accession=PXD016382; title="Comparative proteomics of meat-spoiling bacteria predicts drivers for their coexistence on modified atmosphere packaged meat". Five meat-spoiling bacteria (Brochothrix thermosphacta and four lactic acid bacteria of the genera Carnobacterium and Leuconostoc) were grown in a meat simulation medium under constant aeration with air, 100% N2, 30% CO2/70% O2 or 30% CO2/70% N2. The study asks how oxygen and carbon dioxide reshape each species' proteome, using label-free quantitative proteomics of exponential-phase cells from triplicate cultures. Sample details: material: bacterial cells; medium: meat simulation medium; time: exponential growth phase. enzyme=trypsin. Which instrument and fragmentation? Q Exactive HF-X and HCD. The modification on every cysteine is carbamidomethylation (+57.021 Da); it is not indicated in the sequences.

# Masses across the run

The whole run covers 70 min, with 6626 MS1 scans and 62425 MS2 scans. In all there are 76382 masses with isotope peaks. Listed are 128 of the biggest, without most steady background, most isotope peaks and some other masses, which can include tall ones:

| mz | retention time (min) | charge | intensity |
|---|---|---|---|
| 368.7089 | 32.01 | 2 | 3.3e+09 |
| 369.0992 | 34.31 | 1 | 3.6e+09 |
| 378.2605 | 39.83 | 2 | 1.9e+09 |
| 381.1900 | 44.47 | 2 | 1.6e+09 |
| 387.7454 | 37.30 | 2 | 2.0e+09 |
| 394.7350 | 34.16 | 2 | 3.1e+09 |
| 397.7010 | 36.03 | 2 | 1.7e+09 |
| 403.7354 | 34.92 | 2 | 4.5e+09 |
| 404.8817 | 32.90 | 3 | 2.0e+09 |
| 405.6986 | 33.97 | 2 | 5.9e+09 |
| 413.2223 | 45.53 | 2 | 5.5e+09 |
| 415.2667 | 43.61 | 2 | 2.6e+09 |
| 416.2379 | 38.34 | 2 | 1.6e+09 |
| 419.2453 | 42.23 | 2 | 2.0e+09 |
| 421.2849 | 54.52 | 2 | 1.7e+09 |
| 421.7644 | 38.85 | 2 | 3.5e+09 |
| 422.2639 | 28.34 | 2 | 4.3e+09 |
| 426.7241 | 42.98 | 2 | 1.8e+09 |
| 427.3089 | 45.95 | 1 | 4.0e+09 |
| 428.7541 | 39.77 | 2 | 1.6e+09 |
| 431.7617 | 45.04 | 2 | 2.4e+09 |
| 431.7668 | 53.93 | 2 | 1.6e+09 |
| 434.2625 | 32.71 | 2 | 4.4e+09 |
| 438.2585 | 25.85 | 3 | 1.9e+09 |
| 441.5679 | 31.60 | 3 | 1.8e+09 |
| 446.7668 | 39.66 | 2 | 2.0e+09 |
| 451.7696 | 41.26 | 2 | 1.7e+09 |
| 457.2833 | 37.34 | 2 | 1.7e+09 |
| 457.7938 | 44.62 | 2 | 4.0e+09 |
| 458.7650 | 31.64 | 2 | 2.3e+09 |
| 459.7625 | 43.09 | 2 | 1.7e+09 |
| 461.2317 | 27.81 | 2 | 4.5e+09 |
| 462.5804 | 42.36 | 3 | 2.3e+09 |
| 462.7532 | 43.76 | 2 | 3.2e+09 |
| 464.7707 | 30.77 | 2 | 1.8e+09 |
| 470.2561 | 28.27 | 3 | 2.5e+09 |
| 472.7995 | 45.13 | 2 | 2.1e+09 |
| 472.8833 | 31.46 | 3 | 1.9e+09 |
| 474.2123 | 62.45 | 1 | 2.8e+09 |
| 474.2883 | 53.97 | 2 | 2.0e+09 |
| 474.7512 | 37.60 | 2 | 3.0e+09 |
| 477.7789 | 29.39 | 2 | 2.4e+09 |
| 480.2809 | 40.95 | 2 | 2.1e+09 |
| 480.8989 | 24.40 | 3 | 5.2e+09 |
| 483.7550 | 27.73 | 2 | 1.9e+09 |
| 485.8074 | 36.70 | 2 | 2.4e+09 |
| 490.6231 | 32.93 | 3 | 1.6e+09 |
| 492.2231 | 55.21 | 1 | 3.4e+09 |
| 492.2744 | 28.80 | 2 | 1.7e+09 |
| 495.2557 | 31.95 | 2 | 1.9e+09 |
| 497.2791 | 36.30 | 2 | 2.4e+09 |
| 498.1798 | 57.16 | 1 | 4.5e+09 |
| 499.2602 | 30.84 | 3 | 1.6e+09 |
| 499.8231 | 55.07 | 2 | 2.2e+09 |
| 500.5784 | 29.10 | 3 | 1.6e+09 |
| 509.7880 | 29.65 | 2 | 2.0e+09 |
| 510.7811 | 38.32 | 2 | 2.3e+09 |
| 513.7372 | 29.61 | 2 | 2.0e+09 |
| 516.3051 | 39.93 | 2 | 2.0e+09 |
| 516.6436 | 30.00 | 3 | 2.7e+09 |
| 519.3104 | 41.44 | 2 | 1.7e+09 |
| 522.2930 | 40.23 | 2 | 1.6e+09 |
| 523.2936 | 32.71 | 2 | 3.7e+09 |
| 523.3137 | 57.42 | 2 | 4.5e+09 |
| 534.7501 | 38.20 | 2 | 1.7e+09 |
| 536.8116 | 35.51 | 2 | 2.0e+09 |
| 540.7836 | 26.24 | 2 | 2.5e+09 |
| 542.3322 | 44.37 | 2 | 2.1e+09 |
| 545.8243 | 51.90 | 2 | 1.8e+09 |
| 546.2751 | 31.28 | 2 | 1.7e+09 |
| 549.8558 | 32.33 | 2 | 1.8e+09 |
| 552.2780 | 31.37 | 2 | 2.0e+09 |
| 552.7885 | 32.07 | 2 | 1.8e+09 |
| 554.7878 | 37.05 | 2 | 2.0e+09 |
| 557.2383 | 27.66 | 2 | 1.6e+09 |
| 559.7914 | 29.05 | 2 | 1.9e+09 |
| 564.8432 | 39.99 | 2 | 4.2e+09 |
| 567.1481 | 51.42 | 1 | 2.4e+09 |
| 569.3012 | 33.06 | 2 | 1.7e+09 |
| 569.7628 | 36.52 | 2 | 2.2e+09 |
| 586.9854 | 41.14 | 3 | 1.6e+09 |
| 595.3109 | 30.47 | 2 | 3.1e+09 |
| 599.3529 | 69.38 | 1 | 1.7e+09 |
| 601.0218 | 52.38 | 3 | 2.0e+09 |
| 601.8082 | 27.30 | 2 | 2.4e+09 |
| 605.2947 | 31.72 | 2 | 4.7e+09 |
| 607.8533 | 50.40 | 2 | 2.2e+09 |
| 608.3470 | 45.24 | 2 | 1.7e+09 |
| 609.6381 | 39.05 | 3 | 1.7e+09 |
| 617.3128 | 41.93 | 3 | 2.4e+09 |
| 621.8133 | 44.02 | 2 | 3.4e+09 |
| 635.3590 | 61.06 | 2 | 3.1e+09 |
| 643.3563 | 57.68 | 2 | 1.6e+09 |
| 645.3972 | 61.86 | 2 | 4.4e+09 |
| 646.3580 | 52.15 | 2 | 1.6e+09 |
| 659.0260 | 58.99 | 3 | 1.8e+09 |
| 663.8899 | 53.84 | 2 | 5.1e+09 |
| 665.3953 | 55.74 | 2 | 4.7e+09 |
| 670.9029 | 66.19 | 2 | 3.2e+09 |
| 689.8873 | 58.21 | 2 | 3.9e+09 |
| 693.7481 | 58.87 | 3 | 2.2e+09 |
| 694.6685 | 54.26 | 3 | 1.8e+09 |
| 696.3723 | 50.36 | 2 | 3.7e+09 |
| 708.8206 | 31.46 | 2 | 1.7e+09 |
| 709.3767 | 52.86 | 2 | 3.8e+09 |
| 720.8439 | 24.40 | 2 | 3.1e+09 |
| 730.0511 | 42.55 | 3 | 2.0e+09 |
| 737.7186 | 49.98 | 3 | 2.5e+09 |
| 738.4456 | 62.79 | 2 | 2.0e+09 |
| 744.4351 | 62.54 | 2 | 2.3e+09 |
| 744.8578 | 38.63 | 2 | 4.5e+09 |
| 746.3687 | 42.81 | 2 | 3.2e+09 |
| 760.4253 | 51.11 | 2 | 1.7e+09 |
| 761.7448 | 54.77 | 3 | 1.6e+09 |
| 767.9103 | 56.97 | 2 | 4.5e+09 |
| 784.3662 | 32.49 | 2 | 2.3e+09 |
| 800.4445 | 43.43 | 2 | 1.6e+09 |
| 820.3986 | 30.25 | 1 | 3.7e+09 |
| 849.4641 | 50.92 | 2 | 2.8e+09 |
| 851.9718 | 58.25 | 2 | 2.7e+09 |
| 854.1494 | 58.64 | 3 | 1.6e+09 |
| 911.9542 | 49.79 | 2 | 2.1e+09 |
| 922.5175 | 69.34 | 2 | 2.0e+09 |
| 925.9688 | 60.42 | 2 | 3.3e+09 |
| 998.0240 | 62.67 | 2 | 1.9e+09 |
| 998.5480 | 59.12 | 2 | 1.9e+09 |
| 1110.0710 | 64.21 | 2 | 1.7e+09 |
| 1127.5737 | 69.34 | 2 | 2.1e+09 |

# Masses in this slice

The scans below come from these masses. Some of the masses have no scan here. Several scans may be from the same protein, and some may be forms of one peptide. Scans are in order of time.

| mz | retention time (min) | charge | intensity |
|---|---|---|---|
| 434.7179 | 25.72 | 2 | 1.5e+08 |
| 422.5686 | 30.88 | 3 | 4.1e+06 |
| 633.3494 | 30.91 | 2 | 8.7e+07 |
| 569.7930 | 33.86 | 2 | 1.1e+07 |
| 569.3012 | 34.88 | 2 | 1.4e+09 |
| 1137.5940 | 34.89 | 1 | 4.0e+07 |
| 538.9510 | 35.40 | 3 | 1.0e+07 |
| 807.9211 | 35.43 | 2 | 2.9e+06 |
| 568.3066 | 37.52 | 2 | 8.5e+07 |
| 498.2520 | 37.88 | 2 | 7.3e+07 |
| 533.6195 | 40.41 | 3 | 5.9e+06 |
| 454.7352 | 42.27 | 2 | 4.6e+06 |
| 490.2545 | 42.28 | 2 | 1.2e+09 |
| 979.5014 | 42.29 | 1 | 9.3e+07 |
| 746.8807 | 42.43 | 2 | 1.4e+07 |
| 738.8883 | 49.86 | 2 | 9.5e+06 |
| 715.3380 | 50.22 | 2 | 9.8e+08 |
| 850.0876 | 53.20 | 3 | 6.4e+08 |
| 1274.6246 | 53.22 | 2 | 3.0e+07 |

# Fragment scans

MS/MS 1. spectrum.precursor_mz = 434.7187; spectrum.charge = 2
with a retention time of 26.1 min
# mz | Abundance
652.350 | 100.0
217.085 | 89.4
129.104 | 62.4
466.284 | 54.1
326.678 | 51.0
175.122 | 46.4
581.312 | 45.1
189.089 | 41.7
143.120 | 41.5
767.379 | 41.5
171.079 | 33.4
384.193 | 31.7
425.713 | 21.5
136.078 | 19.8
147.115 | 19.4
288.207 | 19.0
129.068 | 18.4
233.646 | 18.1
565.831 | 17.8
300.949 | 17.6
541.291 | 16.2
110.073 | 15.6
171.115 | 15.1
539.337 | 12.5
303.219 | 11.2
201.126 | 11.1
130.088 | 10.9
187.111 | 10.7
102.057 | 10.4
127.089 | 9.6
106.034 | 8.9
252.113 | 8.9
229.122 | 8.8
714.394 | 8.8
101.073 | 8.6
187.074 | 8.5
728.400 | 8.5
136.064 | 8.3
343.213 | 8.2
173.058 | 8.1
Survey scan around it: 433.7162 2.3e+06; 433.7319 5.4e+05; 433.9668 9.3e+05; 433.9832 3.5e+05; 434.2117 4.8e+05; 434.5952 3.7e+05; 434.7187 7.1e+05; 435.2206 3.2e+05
Fragment ions: 175.12: y1 +R, 303.22: y2 +K, 466.28: y3 +Y, 581.31: y4 +D, 652.35: y5 +A, 326.68: y5 2+, 767.38: y6 +D, 384.19: y6 2+, 217.09: b2 +TD, 189.09: a2, 425.71: precursor-H2O 2+, 187.07: int(DA), 136.08: Imm-Y
Putative peptide: TDADYKR (0.99)
From: Foldase protein PrsA (prsA, A0AAW9K2S6)

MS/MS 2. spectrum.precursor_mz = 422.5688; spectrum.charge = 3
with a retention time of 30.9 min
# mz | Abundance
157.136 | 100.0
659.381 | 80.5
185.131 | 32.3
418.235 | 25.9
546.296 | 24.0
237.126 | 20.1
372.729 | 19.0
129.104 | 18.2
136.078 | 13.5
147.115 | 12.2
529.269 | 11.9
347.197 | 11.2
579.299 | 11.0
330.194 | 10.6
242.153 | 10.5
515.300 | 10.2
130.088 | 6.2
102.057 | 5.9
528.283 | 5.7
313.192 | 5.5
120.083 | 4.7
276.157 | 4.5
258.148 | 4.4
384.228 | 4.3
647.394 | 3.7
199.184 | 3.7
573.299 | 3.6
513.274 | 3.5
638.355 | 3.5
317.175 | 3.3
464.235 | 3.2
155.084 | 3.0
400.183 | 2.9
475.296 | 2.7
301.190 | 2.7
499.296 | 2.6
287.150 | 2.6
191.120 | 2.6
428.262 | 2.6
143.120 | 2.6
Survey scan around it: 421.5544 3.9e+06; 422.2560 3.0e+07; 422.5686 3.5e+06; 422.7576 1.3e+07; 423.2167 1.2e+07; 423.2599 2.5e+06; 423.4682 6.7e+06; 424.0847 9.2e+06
Fragment ions: 147.12: y1 +K, 475.30: y4 +NTL, 638.36: y5 +Y, 499.30: b5, 130.09: y1-NH3, 136.08: Imm-Y
Putative peptide: KAVEAEYNTLK (0.90)
From: Foldase protein PrsA (prsA, A0AAW9K2S6)

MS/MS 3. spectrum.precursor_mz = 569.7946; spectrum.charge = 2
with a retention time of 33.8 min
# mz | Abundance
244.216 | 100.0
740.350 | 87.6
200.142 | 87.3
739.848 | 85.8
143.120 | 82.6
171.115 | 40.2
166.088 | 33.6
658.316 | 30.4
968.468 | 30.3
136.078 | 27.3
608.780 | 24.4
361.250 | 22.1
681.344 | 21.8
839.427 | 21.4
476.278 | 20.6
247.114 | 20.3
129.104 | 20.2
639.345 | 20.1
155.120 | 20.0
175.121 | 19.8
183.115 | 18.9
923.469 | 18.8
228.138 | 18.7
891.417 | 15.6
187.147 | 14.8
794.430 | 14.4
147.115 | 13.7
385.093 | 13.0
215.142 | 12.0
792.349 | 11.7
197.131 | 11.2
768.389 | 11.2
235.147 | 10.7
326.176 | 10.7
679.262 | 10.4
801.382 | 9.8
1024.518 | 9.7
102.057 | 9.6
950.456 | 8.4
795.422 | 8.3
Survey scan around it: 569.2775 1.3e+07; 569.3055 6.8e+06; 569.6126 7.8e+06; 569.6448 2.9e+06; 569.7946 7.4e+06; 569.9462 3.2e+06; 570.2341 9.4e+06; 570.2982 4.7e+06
Fragment ions: 147.12: y1 +K, 361.25: y3 +TL, 476.28: y4 +N[+0.9840], 639.35: y5 +Y, 768.39: y6 +E, 839.43: y7 +A, 968.47: y8 +E, 171.12: b2 +AV, 129.10: y1-H2O, 950.46: y8-H2O, 143.12: a2, 102.06: Imm-E, 136.08: Imm-Y
Putative peptide: AVEAEYN[+0.9840]TLK (0.99)
From: Foldase protein PrsA (prsA, A0AAW9K2S6)

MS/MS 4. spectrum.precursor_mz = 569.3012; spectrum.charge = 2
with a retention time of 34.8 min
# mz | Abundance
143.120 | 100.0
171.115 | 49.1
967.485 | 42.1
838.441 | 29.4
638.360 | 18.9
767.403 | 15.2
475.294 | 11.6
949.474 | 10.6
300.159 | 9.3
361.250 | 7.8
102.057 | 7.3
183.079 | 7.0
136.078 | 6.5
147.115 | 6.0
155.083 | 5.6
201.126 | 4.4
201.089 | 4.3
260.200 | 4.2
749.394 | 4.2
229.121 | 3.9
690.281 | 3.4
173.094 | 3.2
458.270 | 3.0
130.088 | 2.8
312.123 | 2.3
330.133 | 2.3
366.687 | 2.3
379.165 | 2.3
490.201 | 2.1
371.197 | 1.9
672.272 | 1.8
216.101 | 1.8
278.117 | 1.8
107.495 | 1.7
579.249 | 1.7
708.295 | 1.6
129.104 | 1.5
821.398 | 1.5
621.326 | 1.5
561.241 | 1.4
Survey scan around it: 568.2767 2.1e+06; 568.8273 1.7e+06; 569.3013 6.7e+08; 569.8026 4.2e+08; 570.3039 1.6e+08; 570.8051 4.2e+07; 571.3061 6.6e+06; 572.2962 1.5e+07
Against scan 3, this peptide measures about 0.99 Da lighter. Shared peaks include that scan's b2, y1 and y3. Moved by the same mass: that scan's y4 to 475.29, y5 to 638.36, y6 to 767.40, y7 to 838.44, y8 to 967.49.
Fragment ions: 147.12: y1 +K, 260.20: y2 +L, 361.25: y3 +T, 475.29: y4 +N, 638.36: y5 +Y, 767.40: y6 +E, 838.44: y7 +A, 967.49: y8 +E, 171.12: b2 +AV, 300.16: b3 +E, 371.20: b4 +A, 129.10: y1-H2O, 130.09: y1-NH3, 458.27: y4-NH3, 749.39: y6-H2O, 949.47: y8-H2O, 143.12: a2, 173.09: int(EA-CO), 183.08: int(EA-H2O), 201.09: int(EA), 201.13: int(VE-CO), 216.10: int(NT), 229.12: int(VE), 278.12: int(YN), 312.12: int(EAE-H2O), 330.13: int(EAE), 379.17: int(YNT), 102.06: Imm-E, 136.08: Imm-Y
Putative peptide: AVEAEYNTLK (0.99)
From: Foldase protein PrsA (prsA, A0AAW9K2S6)

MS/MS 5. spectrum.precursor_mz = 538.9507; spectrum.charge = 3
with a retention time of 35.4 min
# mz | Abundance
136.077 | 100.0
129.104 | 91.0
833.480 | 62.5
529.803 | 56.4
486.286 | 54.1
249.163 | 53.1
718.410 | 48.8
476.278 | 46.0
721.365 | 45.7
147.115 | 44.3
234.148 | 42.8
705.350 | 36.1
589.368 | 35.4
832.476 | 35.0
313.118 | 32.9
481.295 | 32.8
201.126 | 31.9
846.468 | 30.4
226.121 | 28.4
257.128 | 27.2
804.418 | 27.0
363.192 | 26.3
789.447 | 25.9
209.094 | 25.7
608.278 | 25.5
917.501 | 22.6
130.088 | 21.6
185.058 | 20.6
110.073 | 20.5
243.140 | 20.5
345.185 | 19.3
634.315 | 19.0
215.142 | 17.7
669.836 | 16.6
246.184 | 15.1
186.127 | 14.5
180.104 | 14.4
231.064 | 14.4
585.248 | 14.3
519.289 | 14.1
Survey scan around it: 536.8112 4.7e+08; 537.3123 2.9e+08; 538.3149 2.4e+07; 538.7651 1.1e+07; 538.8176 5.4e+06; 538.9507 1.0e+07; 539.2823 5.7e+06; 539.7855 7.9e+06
Fragment ions: 147.12: y1 +K, 519.29: y5, 634.32: y6 +D, 705.35: y7 +A, 804.42: y8 +V, 917.50: y9 +L, 585.25: b5, 129.10: y1-H2O, 130.09: y1-NH3, 201.13: y2-NH3, 110.07: Imm-H
Putative peptide: M[+15.9949]TAQHILVADEATAK (0.90)
From: Foldase protein PrsA (prsA, A0AAW9K2S6)
Probably mixed in: DNGAEIIESK (2+), giving 234.15: y2, 363.19: y3, 476.28: y4, 718.41: y6, 789.45: y7, 846.47: y8

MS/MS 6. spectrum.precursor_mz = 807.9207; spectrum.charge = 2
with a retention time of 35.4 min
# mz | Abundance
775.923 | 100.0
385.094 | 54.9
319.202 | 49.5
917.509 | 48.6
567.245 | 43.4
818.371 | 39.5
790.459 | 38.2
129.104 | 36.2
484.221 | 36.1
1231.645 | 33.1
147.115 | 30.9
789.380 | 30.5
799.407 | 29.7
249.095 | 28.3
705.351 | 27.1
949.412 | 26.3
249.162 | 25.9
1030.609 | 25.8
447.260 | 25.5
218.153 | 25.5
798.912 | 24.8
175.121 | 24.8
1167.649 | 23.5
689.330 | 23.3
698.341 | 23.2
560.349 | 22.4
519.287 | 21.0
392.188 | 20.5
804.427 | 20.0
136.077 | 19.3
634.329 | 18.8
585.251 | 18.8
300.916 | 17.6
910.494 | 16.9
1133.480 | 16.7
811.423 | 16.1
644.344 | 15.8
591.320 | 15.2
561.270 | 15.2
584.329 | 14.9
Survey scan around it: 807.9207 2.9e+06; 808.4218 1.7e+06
The same neutral mass as scan 5, at another charge and at about the same time. Recurring here: scan 5's b5, y1, y5, y7, y8 and y9.
Fragment ions: 147.12: y1 +K, 218.15: y2 +A, 319.20: y3 +T, 519.29: y5 +EA, 705.35: y7 +AD, 804.43: y8 +V, 917.51: y9 +L, 1167.65: y11 +HI, 584.33: y11 2+, 249.10: b2 +M[+15.9949]T, 585.25: b5 +AQH, 698.34: b6 +I, 811.42: b7 +L, 910.49: b8 +V, 129.10: y1-H2O, 567.25: b5-H2O, 775.92: precursor-CH4SO 2+, 798.91: precursor-H2O 2+, 799.41: precursor-NH3 2+
Putative peptide: M[+15.9949]TAQHILVADEATAK (0.99)
From: Foldase protein PrsA (prsA, A0AAW9K2S6)

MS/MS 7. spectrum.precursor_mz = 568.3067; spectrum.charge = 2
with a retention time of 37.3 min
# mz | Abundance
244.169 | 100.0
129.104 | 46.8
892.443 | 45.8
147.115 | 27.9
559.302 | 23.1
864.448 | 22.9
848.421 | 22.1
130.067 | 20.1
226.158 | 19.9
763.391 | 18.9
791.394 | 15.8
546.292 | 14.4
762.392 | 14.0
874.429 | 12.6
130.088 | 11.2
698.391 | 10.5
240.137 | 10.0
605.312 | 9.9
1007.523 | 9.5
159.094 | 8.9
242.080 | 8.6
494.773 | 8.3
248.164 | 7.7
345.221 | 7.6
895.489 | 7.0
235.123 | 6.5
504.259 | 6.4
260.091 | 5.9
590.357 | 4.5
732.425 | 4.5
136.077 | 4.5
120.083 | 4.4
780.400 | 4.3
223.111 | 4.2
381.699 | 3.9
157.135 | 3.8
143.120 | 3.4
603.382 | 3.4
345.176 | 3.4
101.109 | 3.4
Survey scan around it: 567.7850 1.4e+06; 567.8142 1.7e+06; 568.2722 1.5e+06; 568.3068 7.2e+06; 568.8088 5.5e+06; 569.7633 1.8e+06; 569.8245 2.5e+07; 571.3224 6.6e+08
Fragment ions: 147.12: y1 +K, 244.17: y2 +P, 345.22: y3 +T, 504.26: b4, 605.31: b5 +T, 791.39: b6 +W, 892.44: b7 +T, 129.10: y1-H2O, 130.09: y1-NH3, 226.16: y2-H2O, 874.43: b7-H2O, 864.45: a7, 559.30: precursor-H2O 2+, 101.11: Imm-K, 120.08: Imm-F, 159.09: Imm-W
Putative peptide: RAFETWTPK (0.99)
From: Foldase protein PrsA (prsA, A0AAW9K2S6)

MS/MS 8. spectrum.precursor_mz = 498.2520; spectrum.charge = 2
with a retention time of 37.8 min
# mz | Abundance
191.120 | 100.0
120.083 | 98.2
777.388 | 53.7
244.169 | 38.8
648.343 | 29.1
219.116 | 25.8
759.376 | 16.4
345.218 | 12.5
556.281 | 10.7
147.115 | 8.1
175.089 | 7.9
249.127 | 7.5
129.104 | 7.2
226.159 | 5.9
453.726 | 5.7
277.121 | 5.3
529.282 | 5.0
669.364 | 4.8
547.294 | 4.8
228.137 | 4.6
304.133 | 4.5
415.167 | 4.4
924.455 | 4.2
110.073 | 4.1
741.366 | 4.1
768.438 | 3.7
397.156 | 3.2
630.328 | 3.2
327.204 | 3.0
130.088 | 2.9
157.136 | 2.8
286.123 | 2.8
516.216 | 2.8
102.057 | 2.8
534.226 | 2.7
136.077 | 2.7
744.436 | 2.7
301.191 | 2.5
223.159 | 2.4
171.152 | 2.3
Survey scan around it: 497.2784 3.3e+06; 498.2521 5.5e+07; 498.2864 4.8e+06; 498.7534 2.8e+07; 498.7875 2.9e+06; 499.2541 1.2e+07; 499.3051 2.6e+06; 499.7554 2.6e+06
Relative to scan 7, the neutral mass is about 140.11 Da lighter. Recurring here: scan 7's y1, y2 and y3.
Fragment ions: 147.12: y1 +K, 244.17: y2 +P, 345.22: y3 +T, 547.29: y4 +W[+15.9949], 648.34: y5 +T, 777.39: y6 +E, 924.46: y7 +F, 219.12: b2 +AF, 129.10: y1-H2O, 130.09: y1-NH3, 226.16: y2-H2O, 327.20: y3-H2O, 529.28: y4-H2O, 630.33: y5-H2O, 759.38: y6-H2O, 453.73: y7-H2O 2+, 191.12: a2, 249.13: int(FE-CO), 277.12: int(FE), 286.12: int(TW[+15.9949]-H2O), 304.13: int(TW[+15.9949]), 534.23: int(ETW[+15.9949]T), 102.06: Imm-E, 120.08: Imm-F
Putative peptide: AFETW[+15.9949]TPK (0.90)
From: Foldase protein PrsA (prsA, A0AAW9K2S6)

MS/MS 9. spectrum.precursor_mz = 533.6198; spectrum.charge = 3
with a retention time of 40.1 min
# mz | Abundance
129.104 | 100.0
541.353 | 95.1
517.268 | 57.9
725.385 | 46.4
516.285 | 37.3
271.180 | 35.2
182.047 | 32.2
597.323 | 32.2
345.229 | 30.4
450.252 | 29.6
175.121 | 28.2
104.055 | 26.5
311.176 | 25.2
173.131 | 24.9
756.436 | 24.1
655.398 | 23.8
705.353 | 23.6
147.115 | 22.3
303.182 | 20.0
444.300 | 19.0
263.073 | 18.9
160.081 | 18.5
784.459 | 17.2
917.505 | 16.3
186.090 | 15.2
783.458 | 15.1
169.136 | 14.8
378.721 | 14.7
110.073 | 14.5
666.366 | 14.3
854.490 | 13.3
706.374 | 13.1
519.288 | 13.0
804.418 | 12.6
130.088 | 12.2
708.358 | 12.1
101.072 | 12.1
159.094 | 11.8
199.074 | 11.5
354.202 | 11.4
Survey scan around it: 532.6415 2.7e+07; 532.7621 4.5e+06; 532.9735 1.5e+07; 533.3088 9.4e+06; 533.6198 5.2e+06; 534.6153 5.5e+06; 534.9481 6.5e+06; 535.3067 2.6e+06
Compared with scan 6, the neutral mass is about 15.99 Da lighter. Shared peaks include that scan's y1, y5, y7, y8 and y9.
Fragment ions: 147.12: y1 +K, 519.29: y5, 705.35: y7 +AD, 804.42: y8 +V, 917.51: y9 +L, 129.10: y1-H2O, 130.09: y1-NH3, 450.25: y9-H2O 2+, 725.39: y14-H2O 2+, 101.07: Imm-Q, 104.06: Imm-M, 110.07: Imm-H
Putative peptide: MTAQHILVADEATAK (0.90)
From: Foldase protein PrsA (prsA, A0AAW9K2S6)
Probably mixed in: EGLKNVTAGANPVGIR (3+), giving 175.12: y1, 345.23: y3, 444.30: y4, 541.35: y5, 655.40: y6, 783.46: y8, 854.49: y9

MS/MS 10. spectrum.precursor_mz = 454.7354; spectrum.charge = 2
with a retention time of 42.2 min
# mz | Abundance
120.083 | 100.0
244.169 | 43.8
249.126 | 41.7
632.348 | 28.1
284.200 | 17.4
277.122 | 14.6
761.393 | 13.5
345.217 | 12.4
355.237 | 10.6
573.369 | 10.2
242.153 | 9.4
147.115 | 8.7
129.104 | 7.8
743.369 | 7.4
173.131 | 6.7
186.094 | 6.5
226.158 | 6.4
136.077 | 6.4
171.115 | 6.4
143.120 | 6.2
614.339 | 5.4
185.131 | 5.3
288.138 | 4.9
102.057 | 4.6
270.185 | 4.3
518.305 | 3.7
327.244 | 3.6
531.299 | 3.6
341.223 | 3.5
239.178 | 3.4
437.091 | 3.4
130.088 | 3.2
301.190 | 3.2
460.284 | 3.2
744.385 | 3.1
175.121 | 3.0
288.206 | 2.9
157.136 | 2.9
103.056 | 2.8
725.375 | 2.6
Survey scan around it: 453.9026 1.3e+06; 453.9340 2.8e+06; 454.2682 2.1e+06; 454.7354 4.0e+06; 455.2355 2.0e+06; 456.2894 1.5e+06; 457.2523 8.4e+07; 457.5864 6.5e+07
Compared with scan 7, the neutral mass is about 227.14 Da lighter. Shared peaks include that scan's y1, y2 and y3. Moved by the same mass: that scan's b4 to 277.12 (b2 here).
Fragment ions: 147.12: y1 +K, 244.17: y2 +P, 345.22: y3 +T, 531.30: y4 +W, 632.35: y5 +T, 761.39: y6 +E, 277.12: b2 +FE, 129.10: y1-H2O, 130.09: y1-NH3, 226.16: y2-H2O, 614.34: y5-H2O, 249.13: a2, 288.14: int(TW), 102.06: Imm-E, 120.08: Imm-F
Putative peptide: FETWTPK (0.99)
From: Foldase protein PrsA (prsA, A0AAW9K2S6)

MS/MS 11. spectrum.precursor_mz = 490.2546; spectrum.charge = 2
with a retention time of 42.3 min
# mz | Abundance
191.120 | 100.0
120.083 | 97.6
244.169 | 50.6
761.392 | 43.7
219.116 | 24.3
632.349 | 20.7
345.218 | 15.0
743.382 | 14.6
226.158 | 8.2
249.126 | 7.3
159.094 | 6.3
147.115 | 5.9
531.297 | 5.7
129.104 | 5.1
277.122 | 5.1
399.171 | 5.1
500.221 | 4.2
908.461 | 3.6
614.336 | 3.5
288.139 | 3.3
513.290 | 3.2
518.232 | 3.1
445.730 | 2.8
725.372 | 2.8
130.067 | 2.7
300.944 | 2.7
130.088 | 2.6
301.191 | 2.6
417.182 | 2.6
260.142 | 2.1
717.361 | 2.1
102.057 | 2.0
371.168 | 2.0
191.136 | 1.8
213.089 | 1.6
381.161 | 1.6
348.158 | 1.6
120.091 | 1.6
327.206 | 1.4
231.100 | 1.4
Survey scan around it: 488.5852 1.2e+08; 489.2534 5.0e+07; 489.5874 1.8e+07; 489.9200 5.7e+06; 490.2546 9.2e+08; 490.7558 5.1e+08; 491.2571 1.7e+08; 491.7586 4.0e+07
Against scan 8, the neutral mass is about 15.99 Da lighter. Shared peaks include scan 8's b2, y1, y2 and y3. Moved by the same mass: scan 8's y4 to 531.30, y5 to 632.35, y6 to 761.39, y7 to 908.46.
Fragment ions: 147.12: y1 +K, 244.17: y2 +P, 345.22: y3 +T, 531.30: y4 +W, 632.35: y5 +T, 761.39: y6 +E, 908.46: y7 +F, 219.12: b2 +AF, 348.16: b3 +E, 129.10: y1-H2O, 130.09: y1-NH3, 226.16: y2-H2O, 327.21: y3-H2O, 513.29: y4-H2O, 614.34: y5-H2O, 743.38: y6-H2O, 445.73: y7-H2O 2+, 191.12: a2, 213.09: int(ET-H2O), 231.10: int(ET), 249.13: int(FE-CO), 260.14: int(TW-CO), 277.12: int(FE), 288.14: int(TW), 399.17: int(ETW-H2O), 417.18: int(ETW), 518.23: int(ETWT), 102.06: Imm-E, 120.08: Imm-F, 159.09: Imm-W
Putative peptide: AFETWTPK (0.99)
From: Foldase protein PrsA (prsA, A0AAW9K2S6)

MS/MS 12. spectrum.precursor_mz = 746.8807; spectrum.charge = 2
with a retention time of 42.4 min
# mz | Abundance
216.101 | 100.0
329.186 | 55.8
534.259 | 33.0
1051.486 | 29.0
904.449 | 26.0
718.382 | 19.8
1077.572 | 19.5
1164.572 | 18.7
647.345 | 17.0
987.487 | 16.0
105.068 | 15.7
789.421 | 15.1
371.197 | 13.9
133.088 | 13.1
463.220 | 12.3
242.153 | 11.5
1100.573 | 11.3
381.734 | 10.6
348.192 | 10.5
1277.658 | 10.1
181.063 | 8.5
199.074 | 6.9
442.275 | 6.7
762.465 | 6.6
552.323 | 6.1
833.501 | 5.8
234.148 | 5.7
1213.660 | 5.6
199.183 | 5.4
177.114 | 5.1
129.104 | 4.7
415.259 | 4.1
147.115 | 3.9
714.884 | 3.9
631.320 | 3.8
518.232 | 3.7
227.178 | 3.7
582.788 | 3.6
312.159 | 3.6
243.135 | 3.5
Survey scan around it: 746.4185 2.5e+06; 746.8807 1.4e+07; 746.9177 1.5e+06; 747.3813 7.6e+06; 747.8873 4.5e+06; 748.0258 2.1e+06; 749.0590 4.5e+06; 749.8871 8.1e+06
Fragment ions: 147.12: y1 +K, 234.15: y2 +S, 348.19: y3 +N, 463.22: y4 +D, 534.26: y5 +A, 647.35: y6 +I, 718.38: y7 +A, 789.42: y8 +A, 904.45: y9 +D, 1051.49: y10 +M[+15.9949], 1164.57: y11 +L, 582.79: y11 2+, 1277.66: y12 +L, 216.10: b2 +SQ, 329.19: b3 +L, 442.28: b4 +L, 129.10: y1-H2O, 987.49: y10-CH4SO, 1100.57: y11-CH4SO, 1213.66: y12-CH4SO, 199.07: b2-NH3, 312.16: b3-NH3, 714.88: precursor-CH4SO 2+, 199.18: int(LL-CO), 227.18: int(LL), 242.15: int(QL), 371.20: int(DAAI)
Putative peptide: SQLLM[+15.9949]DAAIADNSK (0.99)
From: Foldase protein PrsA (prsA, A0AAW9K2S6)

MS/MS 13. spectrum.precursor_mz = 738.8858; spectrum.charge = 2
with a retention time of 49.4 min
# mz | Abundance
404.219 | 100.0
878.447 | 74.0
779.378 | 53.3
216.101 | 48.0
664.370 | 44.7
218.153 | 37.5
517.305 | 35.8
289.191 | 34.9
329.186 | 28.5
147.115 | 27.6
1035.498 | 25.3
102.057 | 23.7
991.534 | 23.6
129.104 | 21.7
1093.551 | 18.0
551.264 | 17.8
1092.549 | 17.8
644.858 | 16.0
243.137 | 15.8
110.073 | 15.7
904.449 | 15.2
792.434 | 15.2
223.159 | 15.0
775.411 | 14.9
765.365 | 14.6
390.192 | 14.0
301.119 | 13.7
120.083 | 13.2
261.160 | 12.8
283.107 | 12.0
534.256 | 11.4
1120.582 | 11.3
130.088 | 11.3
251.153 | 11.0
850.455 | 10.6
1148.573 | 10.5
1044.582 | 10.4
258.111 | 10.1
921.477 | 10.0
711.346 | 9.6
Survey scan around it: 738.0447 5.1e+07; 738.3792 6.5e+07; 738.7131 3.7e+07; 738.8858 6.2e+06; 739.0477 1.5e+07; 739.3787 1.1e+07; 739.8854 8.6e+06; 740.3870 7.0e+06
Relative to scan 12, this peptide measures about 15.99 Da lighter. Shared peaks include scan 12's b2, b3, y1, y5 and y9. Shifted by that mass: that scan's y10 to 1035.50, y11 to 1148.57.
Fragment ions: 147.12: y1 +K, 534.26: y5, 904.45: y9, 1035.50: y10 +M, 1148.57: y11 +L, 216.10: b2 +SQ, 329.19: b3 +L, 129.10: y1-H2O, 130.09: y1-NH3
Putative peptide: SQLLMDAAIADNSK (0.90)
From: Foldase protein PrsA (prsA, A0AAW9K2S6)

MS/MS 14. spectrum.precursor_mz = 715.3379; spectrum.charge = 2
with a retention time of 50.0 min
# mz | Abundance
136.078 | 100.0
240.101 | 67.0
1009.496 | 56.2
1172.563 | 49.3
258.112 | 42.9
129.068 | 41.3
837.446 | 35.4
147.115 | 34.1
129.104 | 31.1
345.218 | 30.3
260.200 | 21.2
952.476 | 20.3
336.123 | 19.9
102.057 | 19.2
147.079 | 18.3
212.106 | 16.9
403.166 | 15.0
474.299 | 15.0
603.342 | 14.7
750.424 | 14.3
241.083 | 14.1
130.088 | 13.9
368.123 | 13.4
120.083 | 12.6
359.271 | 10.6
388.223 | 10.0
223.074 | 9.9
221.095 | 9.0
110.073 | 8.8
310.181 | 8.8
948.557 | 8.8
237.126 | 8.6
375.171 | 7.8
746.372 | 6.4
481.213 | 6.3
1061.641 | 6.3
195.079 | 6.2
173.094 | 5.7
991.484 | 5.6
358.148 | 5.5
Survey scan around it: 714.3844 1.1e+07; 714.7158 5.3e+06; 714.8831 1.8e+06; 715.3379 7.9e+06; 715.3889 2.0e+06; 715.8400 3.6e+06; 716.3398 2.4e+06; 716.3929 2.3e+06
Fragment ions: 147.12: y1 +K, 260.20: y2 +L, 359.27: y3 +V, 474.30: y4 +D, 603.34: y5 +E, 837.45: y7 +SF, 952.48: y8 +D, 1009.50: y9 +G, 1172.56: y10 +Y, 258.11: b2 +EQ, 129.10: y1-H2O, 130.09: y1-NH3, 991.48: y9-H2O, 240.10: b2-H2O, 241.08: b2-NH3, 403.17: b3-H2O, 102.06: a1, 221.10: int(YG), 336.12: int(YGD), 120.08: Imm-F, 136.08: Imm-Y
Putative peptide: EQYGDSFEDVLK (0.99)
From: Foldase protein PrsA (prsA, A0AAW9K2S6)

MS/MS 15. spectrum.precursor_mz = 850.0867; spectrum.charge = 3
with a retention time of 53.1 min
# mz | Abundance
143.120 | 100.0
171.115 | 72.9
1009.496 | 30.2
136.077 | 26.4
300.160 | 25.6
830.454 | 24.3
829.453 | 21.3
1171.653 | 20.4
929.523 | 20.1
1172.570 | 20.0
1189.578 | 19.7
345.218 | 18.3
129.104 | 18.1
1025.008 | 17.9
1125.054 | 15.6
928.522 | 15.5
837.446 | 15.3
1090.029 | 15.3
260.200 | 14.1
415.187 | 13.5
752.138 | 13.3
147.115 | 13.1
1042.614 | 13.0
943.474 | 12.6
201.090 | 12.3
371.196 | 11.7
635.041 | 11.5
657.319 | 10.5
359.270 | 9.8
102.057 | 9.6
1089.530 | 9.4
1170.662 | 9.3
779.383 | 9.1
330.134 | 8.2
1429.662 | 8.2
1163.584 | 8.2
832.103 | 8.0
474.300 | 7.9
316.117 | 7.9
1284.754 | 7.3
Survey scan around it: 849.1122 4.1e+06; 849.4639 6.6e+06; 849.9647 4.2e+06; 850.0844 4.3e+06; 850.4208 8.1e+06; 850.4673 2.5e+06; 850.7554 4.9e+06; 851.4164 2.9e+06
Against scan 14, the neutral mass is about 1118.58 Da heavier. Shared peaks include that scan's y1, y2, y3, y4, y7, y9 and y10.
Fragment ions: 147.12: y1 +K, 260.20: y2 +L, 359.27: y3 +V, 474.30: y4 +D, 837.45: y7 +SFE, 1009.50: y9 +GD, 1172.57: y10 +Y, 1429.66: y12 +EQ, 779.38: y13 2+ +K, 943.47: y16 2+ +NTL, 1025.01: y17 2+ +Y, 1089.53: y18 2+ +E, 1125.05: y19 2+ +A, 1189.58: y20 2+ +E, 171.12: b2 +AV, 300.16: b3 +E, 371.20: b4 +A, 129.10: y1-H2O, 143.12: a2, 201.09: int(EA), 330.13: int(EAE), 102.06: Imm-E, 136.08: Imm-Y, 1090.03: y18 2+ isotope
Putative peptide: AVEAEYNTLKEQYGDSFEDVLK (0.99)
From: Foldase protein PrsA (prsA, A0AAW9K2S6)
Probably mixed in: VGEEIEIVGINEAPTK (2+), giving 345.22: y3, 415.19: b4, 657.32: b6, 829.45: y8, 928.52: y9

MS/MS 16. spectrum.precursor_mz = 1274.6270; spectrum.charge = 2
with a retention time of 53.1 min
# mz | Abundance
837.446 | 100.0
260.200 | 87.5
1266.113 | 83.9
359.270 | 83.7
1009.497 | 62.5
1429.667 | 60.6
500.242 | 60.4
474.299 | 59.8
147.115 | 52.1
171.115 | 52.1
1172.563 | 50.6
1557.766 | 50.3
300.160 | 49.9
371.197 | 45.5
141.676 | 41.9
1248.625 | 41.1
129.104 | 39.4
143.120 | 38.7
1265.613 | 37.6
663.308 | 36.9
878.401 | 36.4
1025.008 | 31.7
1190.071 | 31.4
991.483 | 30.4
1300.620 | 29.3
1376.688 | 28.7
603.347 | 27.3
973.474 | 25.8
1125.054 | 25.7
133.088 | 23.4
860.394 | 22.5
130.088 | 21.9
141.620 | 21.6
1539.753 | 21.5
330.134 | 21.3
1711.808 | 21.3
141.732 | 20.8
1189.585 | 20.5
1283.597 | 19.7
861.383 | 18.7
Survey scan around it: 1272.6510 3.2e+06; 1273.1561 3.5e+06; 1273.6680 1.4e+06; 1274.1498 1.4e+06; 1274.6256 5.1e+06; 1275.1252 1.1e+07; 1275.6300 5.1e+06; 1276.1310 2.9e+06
Same neutral mass as scan 15, in a different charge state and at about the same time. The peaks in common include scan 15's y3, y4, y7, y9, y10, y12, y17 2+ and y19 2+.
Fragment ions: 147.12: y1 +K, 260.20: y2 +L, 359.27: y3 +V, 474.30: y4 +D, 603.35: y5 +E, 837.45: y7 +SF, 1009.50: y9 +GD, 1172.56: y10 +Y, 1300.62: y11 +Q, 1429.67: y12 +E, 1557.77: y13 +K, 1025.01: y17 2+, 1125.05: y19 2+ +AE, 171.12: b2 +AV, 300.16: b3 +E, 371.20: b4 +A, 500.24: b5 +E, 663.31: b6 +Y, 878.40: b8 +NT, 991.48: b9 +L, 1248.63: b11 +KE, 1376.69: b12 +Q, 1539.75: b13 +Y, 1711.81: b15 +GD, 129.10: y1-H2O, 130.09: y1-NH3, 1283.60: y11-NH3, 860.39: b8-H2O, 973.47: b9-H2O, 143.12: a2, 1265.61: precursor-H2O 2+, 1266.11: precursor-NH3 2+, 330.13: int(EAE)
Putative peptide: AVEAEYNTLKEQYGDSFEDVLK (0.99)
From: Foldase protein PrsA (prsA, A0AAW9K2S6)

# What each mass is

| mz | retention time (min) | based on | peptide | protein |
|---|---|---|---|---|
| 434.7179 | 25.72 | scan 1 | TDADYKR | prsA |
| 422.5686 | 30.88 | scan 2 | KAVEAEYNTLK | prsA |
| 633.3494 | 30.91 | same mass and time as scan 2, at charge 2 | KAVEAEYNTLK | prsA |
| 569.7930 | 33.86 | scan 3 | AVEAEYN[+0.9840]TLK | prsA |
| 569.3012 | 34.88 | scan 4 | AVEAEYNTLK | prsA |
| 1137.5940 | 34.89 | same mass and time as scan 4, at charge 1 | AVEAEYNTLK | prsA |
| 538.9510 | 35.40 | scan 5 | M[+15.9949]TAQHILVADEATAK | prsA |
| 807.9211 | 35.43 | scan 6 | M[+15.9949]TAQHILVADEATAK | prsA |
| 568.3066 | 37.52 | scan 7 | RAFETWTPK | prsA |
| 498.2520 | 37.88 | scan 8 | AFETW[+15.9949]TPK | prsA |
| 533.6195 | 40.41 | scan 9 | MTAQHILVADEATAK | prsA |
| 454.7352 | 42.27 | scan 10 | FETWTPK | prsA |
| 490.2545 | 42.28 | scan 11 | AFETWTPK | prsA |
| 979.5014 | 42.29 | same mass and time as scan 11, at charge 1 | AFETWTPK | prsA |
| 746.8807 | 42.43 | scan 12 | SQLLM[+15.9949]DAAIADNSK | prsA |
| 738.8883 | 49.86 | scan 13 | SQLLMDAAIADNSK | prsA |
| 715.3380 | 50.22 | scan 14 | EQYGDSFEDVLK | prsA |
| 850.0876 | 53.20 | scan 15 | AVEAEYNTLKEQYGDSFEDVLK | prsA |
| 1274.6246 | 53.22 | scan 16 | AVEAEYNTLKEQYGDSFEDVLK | prsA |

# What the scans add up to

- Scans 1, 2, 3, 4, 5, 6, 7, 8, 9, 10, 11, 12, 13, 14, 15 and 16: 10 peptides of Foldase protein PrsA (prsA, A0AAW9K2S6). These scans cover residues 73-95, 110-123 and 125-154 of its 299 residues.